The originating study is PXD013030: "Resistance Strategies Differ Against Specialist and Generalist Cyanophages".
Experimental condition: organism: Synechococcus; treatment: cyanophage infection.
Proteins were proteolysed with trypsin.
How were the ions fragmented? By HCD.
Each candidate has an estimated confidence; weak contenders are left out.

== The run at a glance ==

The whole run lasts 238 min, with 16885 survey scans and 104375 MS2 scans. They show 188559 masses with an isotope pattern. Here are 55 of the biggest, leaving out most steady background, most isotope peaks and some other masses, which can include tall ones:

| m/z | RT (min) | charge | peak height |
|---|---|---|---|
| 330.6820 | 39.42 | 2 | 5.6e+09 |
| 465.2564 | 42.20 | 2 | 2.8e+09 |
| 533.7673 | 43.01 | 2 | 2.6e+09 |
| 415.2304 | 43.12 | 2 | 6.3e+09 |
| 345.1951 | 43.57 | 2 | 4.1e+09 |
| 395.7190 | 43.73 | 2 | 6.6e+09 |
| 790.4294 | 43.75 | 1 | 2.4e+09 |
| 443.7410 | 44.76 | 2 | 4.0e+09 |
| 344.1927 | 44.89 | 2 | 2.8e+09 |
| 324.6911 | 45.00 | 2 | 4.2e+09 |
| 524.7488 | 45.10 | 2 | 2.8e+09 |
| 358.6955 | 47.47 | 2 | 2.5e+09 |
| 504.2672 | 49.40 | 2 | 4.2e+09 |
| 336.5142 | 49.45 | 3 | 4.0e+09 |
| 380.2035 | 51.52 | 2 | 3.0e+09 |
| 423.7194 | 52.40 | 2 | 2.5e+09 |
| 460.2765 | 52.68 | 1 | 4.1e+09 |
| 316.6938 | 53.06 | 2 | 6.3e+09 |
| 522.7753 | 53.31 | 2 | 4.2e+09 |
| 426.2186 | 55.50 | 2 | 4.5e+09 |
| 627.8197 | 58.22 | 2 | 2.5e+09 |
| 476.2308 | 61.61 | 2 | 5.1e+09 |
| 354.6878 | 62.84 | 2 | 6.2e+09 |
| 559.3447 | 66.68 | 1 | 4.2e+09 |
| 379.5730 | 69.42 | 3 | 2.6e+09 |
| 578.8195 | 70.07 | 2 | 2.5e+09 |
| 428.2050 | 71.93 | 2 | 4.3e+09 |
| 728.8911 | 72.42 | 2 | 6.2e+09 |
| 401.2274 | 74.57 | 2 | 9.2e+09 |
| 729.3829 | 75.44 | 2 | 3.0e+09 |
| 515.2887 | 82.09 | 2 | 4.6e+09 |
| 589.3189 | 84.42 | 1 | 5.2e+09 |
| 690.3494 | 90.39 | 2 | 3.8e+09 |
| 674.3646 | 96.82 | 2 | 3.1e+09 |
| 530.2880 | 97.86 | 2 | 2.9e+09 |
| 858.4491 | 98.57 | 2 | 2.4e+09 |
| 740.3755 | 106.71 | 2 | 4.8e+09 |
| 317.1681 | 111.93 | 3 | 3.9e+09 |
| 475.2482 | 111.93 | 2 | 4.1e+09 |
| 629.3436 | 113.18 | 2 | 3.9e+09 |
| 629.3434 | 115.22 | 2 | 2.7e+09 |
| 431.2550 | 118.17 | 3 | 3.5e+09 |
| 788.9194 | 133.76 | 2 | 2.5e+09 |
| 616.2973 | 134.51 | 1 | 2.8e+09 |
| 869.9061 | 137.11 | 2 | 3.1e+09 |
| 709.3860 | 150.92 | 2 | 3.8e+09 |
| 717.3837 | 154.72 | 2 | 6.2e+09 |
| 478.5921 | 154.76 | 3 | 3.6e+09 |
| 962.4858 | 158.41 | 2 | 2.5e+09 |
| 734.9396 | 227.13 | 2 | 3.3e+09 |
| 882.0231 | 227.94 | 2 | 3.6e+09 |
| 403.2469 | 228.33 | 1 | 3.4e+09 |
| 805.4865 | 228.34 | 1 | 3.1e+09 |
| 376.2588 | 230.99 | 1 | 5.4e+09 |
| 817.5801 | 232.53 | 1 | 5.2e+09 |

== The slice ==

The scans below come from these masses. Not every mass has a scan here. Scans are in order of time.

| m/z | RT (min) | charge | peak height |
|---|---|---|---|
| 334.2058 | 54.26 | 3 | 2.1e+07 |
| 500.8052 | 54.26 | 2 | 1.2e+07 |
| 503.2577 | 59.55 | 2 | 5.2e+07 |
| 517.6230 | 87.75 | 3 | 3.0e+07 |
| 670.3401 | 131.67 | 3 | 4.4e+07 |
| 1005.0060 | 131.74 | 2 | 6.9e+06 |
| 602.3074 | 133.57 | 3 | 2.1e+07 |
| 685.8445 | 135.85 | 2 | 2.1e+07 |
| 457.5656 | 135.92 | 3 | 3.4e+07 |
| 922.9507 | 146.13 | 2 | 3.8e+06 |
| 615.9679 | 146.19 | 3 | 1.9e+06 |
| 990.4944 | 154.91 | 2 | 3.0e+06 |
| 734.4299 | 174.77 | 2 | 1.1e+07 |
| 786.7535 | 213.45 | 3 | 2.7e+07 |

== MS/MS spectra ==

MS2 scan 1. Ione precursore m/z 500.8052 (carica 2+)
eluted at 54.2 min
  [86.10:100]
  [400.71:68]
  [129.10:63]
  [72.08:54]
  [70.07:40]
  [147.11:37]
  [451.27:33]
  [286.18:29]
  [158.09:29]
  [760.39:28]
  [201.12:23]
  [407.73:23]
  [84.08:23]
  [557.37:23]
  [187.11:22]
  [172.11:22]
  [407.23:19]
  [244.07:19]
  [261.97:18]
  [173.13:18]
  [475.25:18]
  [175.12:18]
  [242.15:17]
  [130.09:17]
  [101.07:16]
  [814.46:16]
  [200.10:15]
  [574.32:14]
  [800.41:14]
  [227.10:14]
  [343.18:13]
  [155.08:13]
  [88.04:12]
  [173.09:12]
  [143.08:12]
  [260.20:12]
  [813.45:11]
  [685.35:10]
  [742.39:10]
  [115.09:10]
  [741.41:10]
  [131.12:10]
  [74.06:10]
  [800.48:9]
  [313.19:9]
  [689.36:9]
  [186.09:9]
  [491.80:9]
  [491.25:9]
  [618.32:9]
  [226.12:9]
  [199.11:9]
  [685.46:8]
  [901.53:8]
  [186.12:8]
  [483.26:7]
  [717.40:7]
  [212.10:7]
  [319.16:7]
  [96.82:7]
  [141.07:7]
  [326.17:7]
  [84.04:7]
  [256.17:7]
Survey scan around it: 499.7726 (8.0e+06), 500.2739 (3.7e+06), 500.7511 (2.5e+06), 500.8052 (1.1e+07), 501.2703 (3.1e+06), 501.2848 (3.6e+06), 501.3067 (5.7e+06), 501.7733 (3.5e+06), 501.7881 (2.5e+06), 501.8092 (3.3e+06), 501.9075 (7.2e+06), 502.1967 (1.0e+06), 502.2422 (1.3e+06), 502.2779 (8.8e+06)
ID: VTDKPSIIK (very likely, 90%); else VTDKPSLIK (long shot, 10%)
Assignments, assuming the first: 70.07 imm. P | 72.08 imm. V | 74.06 imm. T | 84.08 imm. K-NH3 | 86.10 imm. L/I | 88.04 imm. D | 129.10 y1-H2O | 130.09 y1-NH3 | 147.11 y1 | 173.13 a2 | 201.12 b2 | 260.20 y2 | 313.19 KPS internal | 451.27 y8(2+) | 491.80 parent-H2O(2+) | 557.37 y5 | 685.46 y6 | 741.41 b7 | 800.48 y7 | 901.53 y8

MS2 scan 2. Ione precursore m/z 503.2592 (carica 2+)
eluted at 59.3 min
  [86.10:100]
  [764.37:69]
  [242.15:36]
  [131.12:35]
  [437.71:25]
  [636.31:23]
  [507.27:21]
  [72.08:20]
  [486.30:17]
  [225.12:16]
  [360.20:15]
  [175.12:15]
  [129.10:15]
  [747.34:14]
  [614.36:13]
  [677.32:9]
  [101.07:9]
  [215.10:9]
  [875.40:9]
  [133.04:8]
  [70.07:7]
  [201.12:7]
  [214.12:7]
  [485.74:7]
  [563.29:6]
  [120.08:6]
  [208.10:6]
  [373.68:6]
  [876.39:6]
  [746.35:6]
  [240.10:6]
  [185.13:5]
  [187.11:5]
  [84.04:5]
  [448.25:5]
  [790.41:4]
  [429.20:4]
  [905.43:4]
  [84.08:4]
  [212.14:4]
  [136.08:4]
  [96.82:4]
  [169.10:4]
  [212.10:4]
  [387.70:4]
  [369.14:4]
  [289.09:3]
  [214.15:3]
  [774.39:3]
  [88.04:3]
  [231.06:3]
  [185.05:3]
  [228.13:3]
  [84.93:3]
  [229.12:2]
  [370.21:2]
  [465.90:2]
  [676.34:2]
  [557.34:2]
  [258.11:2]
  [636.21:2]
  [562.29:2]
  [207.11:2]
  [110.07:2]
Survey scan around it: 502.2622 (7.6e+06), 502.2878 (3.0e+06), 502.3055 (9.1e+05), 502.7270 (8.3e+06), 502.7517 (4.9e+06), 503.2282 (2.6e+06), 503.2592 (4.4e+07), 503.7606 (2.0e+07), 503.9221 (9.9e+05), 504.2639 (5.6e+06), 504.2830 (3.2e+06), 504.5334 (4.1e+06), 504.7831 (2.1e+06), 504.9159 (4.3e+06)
ID: LQQEFGQR (near certain, 99%)
Assignments: 84.04 imm. E-H2O | 86.10 imm. L/I | 101.07 imm. Q | 120.08 imm. F | 175.12 y1 | 214.15 a2 | 225.12 b2-NH3 | 240.10 QE-H2O internal | 242.15 b2 | 258.11 QE internal | 360.20 y3 | 370.21 b3 | 373.68 y6-H2O(2+) | 437.71 y7-H2O(2+) | 507.27 y4 | 636.31 y5 | 746.35 y6-H2O | 747.34 y6-NH3 | 764.37 y6 | 875.40 y7-NH3

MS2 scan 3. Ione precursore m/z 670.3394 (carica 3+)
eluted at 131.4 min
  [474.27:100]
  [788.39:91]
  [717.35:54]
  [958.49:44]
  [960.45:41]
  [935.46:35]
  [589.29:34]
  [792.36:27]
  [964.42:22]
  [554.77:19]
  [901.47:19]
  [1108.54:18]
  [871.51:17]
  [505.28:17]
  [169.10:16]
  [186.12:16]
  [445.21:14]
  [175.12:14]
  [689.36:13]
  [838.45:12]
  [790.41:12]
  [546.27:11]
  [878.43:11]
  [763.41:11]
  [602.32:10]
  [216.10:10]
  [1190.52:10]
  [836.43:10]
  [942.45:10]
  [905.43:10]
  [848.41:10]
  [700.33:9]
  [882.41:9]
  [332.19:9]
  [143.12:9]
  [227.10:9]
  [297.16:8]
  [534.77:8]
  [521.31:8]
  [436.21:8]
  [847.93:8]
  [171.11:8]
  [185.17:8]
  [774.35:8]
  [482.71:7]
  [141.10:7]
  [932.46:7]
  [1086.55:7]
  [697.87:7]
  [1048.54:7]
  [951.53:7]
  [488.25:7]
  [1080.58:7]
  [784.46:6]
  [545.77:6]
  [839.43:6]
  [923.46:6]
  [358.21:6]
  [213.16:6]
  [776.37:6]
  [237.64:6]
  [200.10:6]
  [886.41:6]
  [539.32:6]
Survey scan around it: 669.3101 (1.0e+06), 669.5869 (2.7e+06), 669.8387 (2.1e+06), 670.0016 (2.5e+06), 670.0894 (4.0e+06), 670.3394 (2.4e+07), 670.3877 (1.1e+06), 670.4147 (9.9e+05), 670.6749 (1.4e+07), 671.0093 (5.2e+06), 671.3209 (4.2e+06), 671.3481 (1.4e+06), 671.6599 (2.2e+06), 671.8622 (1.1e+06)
ID: (cam)-ATKFPSFSQGLAQDPTTR (toss-up, 60%); else ATK(cam)FPSFSQGLAQDPTTR (long shot, 15%)
Assignments, assuming the first: 143.12 GL-CO internal | 171.11 GL internal | 175.12 y1 | 200.10 AQ internal | 216.10 SQ internal | 237.64 y4(2+) | 358.21 b3 | 474.27 y4 | 488.25 b4-NH3 | 505.28 b4 | 534.77 y10-H2O(2+) | 545.77 b10-H2O(2+) | 546.27 b10-NH3(2+) | 554.77 b10(2+) | 589.29 y5 | 602.32 b5 | 689.36 b6 | 700.33 y6-NH3 | 717.35 y6 | 788.39 y7 | 836.43 b7 | 901.47 y8 | 923.46 b8 | 932.46 y17-NH3(2+) | 958.49 y9 | 1086.55 y10 | 1108.54 b10

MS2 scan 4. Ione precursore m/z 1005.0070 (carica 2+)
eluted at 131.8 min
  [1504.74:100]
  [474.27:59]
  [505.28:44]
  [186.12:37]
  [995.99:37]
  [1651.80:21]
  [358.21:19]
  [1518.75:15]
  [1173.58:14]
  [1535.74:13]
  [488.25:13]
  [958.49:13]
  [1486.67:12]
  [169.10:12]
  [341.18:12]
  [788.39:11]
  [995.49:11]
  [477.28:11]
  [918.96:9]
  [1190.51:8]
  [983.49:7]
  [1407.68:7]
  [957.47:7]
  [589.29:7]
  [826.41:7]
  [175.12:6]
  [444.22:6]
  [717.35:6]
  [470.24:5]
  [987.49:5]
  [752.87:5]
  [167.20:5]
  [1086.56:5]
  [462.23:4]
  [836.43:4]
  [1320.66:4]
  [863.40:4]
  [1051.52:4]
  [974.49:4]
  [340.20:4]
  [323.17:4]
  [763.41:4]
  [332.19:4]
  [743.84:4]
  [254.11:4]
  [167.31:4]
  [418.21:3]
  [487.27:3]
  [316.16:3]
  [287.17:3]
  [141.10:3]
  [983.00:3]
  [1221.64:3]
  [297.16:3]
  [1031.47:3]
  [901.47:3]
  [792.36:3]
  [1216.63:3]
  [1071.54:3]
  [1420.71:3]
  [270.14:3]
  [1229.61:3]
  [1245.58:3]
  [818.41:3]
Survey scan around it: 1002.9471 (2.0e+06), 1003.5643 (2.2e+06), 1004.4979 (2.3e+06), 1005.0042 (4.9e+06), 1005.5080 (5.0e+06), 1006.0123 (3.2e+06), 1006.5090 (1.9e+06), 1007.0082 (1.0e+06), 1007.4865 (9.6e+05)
ID: ATK(cam)FPSFSQGLAQDPTTR (likely, 65%); else (cam)-ATKFPSFSQGLAQDPTTR (long shot, 5%)
Assignments, assuming the first: 175.12 y1 | 287.17 TK(cam) internal | 340.20 b3-H2O | 341.18 b3-NH3 | 358.21 b3 | 474.27 y4 | 477.28 a4 | 487.27 b4-H2O | 488.25 b4-NH3 | 505.28 b4 | 589.29 y5 | 717.35 y6 | 752.87 y14(2+) | 788.39 y7 | 818.41 b7-H2O | 826.41 y15(2+) | 836.43 b7 | 901.47 y8 | 918.96 y16(2+) | 958.49 y9 | 995.99 parent-H2O(2+) | 1051.52 b9 | 1086.56 y10 | 1173.58 y11 | 1221.64 b11 | 1320.66 y12 | 1407.68 y13 | 1420.71 b13 | 1504.74 y14 | 1535.74 b14 | 1651.80 y15

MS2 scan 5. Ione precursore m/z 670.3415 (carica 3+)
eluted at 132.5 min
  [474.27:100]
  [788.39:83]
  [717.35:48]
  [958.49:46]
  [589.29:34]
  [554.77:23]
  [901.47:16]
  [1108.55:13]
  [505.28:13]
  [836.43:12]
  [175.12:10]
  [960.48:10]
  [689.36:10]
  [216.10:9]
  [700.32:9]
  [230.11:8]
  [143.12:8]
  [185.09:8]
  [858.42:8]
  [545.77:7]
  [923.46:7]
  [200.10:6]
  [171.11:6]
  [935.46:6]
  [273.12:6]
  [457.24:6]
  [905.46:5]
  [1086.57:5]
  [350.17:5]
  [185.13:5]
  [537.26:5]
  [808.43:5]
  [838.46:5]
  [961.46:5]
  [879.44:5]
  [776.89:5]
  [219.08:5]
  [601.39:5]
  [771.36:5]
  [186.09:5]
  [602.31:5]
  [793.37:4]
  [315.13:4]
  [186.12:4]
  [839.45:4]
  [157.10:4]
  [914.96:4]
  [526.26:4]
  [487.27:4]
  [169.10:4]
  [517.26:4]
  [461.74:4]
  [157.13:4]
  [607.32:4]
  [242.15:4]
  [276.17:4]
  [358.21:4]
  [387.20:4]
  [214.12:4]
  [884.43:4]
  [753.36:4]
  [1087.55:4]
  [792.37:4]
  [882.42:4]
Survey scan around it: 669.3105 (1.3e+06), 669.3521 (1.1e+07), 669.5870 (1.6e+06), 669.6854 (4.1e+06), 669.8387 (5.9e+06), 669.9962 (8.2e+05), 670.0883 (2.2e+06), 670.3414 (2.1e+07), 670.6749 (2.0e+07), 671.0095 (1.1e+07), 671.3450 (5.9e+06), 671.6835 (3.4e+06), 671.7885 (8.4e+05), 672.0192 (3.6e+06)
ID: (cam)-ATKFPSFSQGLAQDPTTR (likely, 65%)
Assignments: 143.12 GL-CO internal | 157.10 PS-CO internal | 157.13 LA-CO internal | 171.11 GL internal | 175.12 y1 | 185.09 PS internal | 185.13 LA internal | 186.09 QG internal | 200.10 AQ internal | 216.10 SQ internal | 230.11 b2 | 242.15 GLA internal | 273.12 SQG internal | 276.17 y2 | 315.13 AQD internal | 350.17 y6-H2O(2+) | 358.21 b3 | 457.24 y4-NH3 | 474.27 y4 | 487.27 b4-H2O | 505.28 b4 | 517.26 b9-H2O(2+) | 526.26 b9(2+) | 545.77 b10-H2O(2+) | 554.77 b10(2+) | 589.29 y5 | 602.31 b11-H2O(2+) | 689.36 b6 | 700.32 y6-NH3 | 717.35 y6 | 771.36 y7-NH3 | 788.39 y7 | 836.43 b7 | 858.42 b16-H2O(2+) | 901.47 y8 | 923.46 b8 | 958.49 y9 | 1108.55 b10

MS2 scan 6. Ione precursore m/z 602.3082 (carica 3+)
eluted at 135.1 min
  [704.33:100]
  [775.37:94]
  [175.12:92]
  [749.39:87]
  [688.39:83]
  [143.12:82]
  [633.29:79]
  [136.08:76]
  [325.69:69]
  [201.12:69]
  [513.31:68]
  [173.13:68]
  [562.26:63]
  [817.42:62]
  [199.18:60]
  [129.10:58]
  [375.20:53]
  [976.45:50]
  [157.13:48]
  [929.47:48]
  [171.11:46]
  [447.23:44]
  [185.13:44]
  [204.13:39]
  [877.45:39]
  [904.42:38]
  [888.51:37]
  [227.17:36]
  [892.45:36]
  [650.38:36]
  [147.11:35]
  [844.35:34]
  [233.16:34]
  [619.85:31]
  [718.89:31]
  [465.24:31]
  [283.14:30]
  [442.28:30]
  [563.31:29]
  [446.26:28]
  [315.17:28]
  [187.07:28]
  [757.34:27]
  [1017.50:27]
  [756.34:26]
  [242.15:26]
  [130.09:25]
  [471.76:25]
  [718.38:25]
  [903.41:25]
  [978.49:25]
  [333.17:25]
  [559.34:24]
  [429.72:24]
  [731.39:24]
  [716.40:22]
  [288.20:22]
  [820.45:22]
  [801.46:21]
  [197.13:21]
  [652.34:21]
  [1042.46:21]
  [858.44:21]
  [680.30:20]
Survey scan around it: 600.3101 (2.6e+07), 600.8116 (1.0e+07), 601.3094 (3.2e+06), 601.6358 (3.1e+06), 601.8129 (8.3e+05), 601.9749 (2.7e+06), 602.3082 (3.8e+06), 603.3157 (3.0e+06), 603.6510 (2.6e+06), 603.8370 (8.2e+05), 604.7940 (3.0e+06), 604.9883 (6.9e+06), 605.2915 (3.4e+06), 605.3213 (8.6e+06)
ID: ADDQHLASFGIHAAPVR (near certain, 99%)
Assignments: 175.12 y1 | 187.07 b2 | 325.69 y6(2+) | 442.28 y4 | 513.31 y5 | 563.31 y11(2+) | 619.85 y12(2+) | 650.38 y6 | 680.30 b6 | 688.39 y13(2+) | 858.44 y16-H2O(2+) | 1042.46 b10

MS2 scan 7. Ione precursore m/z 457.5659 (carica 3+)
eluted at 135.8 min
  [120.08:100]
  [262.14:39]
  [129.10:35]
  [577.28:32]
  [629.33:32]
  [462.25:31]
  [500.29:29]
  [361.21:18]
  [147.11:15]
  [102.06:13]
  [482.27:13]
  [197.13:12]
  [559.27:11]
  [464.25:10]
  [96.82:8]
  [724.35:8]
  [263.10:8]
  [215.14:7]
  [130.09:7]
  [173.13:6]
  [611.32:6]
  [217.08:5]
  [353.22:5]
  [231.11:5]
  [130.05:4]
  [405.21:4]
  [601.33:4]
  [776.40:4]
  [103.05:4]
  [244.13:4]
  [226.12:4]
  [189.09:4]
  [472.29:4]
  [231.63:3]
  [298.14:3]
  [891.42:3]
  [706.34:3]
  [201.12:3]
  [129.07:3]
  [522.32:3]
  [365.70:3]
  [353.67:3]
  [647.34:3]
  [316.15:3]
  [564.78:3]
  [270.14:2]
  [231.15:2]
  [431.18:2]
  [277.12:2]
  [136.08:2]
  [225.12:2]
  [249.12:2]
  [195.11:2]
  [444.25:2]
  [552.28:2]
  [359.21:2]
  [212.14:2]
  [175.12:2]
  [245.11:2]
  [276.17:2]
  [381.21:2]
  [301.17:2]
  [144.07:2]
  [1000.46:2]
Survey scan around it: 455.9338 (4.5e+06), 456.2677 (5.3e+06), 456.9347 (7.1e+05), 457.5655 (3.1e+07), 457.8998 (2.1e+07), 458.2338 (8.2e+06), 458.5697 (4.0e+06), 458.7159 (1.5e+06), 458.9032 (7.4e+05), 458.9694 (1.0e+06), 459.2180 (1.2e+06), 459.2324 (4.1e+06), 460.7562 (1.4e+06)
ID: EIKFEFDTVDK (near certain, 99%)
Assignments: 102.06 a1 | 120.08 imm. F | 129.10 y1-H2O | 130.09 y1-NH3 | 147.11 y1 | 173.13 TV-CO internal | 189.09 DT-CO internal | 201.12 TV internal | 215.14 a2 | 217.08 DT internal | 225.12 b2-H2O | 231.63 y4(2+) | 244.13 y2-H2O | 245.11 y2-NH3 | 249.12 FE-CO internal | 262.14 y2 | 263.10 FD internal | 276.17 KF internal | 277.12 FE internal | 298.14 DTV-H2O internal | 316.15 DTV internal | 353.22 b3-H2O | 353.67 y6-H2O(2+) | 361.21 y3 | 405.21 KFE internal | 431.18 DTVD internal | 444.25 y4-H2O | 462.25 y4 | 500.29 b4-H2O | 552.28 KFEF internal | 559.27 y5-H2O | 564.78 y9(2+) | 577.28 y5 | 629.33 b5-H2O | 647.34 b5 | 706.34 y6-H2O | 724.35 y6 | 776.40 b6-H2O | 891.42 b7-H2O | 1000.46 y8

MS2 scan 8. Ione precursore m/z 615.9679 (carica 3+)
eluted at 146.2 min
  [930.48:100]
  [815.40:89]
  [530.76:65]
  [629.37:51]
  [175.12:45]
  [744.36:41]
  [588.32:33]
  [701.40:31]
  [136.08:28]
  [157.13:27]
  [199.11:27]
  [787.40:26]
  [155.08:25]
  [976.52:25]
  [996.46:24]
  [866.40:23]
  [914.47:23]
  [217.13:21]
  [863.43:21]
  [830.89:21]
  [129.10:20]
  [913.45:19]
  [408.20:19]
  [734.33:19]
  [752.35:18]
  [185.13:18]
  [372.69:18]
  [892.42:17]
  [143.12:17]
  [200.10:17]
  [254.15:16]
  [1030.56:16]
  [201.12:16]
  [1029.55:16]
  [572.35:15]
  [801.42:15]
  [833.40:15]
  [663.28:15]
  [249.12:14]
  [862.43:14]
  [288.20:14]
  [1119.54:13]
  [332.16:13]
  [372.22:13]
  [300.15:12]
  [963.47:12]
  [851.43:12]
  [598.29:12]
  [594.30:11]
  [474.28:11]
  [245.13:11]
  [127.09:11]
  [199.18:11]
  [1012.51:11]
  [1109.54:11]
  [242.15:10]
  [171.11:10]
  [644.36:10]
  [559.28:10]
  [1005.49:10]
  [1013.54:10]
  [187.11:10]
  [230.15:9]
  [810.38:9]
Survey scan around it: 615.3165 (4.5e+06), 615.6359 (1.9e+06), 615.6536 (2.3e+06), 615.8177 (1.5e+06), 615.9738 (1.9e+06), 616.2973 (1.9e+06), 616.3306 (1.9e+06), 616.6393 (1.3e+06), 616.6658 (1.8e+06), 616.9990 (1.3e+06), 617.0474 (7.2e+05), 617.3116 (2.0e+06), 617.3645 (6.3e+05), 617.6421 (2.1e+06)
ID: LADLADHLYVANQMDR at M+1 (near certain, 99%)
Assignments: 136.08 imm. Y | 157.13 a2 | 175.12 y1 | 185.13 b2 | 300.15 b3 | 408.20 y7-H2O(2+) | 663.28 y5 | 734.33 y6 | 830.89 y14(2+) | 833.40 y7 | 866.40 y15(2+) | 996.46 y8 | 1012.51 b9 | 1109.54 y9

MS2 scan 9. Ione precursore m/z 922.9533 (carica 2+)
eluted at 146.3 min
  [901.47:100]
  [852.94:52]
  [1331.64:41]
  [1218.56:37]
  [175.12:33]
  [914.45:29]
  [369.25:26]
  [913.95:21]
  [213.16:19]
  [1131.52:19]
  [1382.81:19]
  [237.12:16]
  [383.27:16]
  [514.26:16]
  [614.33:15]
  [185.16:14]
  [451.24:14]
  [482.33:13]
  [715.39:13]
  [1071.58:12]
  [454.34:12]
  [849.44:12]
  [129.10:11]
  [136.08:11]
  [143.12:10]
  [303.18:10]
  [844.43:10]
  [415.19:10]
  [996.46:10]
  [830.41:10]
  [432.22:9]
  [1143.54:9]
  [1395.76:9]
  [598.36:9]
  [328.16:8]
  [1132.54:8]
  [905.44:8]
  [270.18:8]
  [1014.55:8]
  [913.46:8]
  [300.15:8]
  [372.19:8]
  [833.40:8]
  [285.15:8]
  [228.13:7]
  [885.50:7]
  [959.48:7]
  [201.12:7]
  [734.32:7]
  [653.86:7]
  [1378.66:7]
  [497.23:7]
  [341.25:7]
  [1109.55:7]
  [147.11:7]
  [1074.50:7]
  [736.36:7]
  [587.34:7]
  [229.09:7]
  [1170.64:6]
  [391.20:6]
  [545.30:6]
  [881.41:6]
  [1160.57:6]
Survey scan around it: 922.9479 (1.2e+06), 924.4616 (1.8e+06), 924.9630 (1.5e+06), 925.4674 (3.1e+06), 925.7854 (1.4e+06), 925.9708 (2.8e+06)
ID: LADLADHLYVANQMDR (very likely, 90%)
Assignments: 136.08 imm. Y | 175.12 y1 | 300.15 b3 | 734.32 y6 | 736.36 b7 | 833.40 y7 | 849.44 b8 | 913.95 parent-H2O(2+) | 914.45 parent-NH3(2+) | 996.46 y8 | 1109.55 y9

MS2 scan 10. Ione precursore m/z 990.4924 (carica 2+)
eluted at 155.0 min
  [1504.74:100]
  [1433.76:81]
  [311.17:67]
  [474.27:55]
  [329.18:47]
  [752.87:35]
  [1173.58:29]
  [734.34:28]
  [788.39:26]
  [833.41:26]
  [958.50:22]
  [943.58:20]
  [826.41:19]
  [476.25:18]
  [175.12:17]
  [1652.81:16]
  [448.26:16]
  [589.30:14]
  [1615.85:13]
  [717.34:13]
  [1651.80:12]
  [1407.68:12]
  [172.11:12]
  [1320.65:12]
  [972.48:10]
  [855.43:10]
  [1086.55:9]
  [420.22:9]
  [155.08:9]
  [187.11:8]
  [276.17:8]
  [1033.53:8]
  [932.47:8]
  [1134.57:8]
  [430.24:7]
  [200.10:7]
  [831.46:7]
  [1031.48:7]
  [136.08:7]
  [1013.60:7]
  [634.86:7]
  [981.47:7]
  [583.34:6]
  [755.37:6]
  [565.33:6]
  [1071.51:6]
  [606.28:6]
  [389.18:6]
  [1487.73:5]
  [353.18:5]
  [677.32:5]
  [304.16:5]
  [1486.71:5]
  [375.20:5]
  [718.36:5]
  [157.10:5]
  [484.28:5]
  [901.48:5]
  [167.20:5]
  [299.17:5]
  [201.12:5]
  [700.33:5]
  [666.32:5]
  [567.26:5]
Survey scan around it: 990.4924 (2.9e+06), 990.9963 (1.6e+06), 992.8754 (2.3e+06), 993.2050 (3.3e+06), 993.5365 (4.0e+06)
ID: ATK(fo)FPSFSQGLAQDPTTR (very likely, 85%)
Assignments: 155.08 b2-H2O | 172.11 AQ-CO internal | 175.12 y1 | 200.10 AQ internal | 276.17 y2 | 299.17 QGL internal | 304.16 K(fo)F internal | 311.17 b3-H2O | 329.18 b3 | 448.26 a4 | 474.27 y4 | 476.25 b4 | 589.30 y5 | 752.87 y14(2+) | 788.39 y7 | 826.41 y15(2+) | 958.50 y9 | 1086.55 y10 | 1173.58 y11 | 1320.65 y12 | 1407.68 y13 | 1504.74 y14 | 1651.80 y15 | 1652.81 y15 isotope

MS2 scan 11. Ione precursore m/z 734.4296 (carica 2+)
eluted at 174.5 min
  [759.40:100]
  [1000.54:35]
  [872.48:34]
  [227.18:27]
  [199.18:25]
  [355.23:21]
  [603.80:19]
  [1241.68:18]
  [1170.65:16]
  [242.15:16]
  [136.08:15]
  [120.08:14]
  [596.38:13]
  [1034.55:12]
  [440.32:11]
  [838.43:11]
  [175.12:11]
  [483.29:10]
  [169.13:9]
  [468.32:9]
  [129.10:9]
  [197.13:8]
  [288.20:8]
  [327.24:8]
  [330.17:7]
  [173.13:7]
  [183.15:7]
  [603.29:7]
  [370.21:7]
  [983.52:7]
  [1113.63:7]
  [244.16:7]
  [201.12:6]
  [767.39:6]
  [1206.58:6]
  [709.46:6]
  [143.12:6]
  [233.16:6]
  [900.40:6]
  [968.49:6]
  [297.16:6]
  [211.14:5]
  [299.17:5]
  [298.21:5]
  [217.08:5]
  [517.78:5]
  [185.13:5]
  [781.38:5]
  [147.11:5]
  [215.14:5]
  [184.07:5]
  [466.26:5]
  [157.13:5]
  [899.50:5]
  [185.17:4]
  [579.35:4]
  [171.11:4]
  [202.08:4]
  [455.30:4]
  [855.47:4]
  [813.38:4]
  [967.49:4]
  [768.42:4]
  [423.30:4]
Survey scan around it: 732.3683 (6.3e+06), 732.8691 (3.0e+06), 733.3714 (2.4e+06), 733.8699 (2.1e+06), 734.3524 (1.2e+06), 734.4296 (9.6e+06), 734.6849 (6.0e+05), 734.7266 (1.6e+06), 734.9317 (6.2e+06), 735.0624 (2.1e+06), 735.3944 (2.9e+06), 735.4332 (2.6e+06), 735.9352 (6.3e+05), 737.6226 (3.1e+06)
ID: LLAGLQLPTSGELR (near certain, 99%)
Assignments: 143.12 GL-CO internal | 157.13 LA-CO internal | 171.11 GL internal | 175.12 y1 | 183.15 LP-CO internal | 185.13 LA internal | 199.18 a2 | 211.14 LP internal | 227.18 b2 | 242.15 LQ internal | 288.20 y2 | 298.21 b3 | 299.17 GLQ internal | 327.24 a4 | 355.23 b4 | 370.21 AGLQ internal | 440.32 a5 | 468.32 b5 | 579.35 b6-NH3 | 596.38 b6 | 709.46 b7 | 759.40 y7 | 872.48 y8 | 983.52 y9-NH3 | 1000.54 y9 | 1113.63 y10 | 1170.65 y11 | 1241.68 y12

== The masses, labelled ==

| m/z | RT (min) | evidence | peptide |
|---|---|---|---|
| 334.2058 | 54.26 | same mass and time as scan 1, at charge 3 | VTDKPSIIK |
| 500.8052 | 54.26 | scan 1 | VTDKPSIIK |
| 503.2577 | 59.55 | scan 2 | LQQEFGQR |
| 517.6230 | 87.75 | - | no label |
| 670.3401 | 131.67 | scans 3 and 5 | (cam)-ATKFPSFSQGLAQDPTTR (uncertain) |
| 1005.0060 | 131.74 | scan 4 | ATK(cam)FPSFSQGLAQDPTTR (uncertain) |
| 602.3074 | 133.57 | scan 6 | ADDQHLASFGIHAAPVR |
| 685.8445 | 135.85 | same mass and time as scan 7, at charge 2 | EIKFEFDTVDK |
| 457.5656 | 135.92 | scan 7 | EIKFEFDTVDK |
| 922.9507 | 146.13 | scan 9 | LADLADHLYVANQMDR |
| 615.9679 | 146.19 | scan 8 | LADLADHLYVANQMDR at M+1 |
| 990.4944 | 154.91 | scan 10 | ATK(fo)FPSFSQGLAQDPTTR |
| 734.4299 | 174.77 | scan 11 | LLAGLQLPTSGELR |
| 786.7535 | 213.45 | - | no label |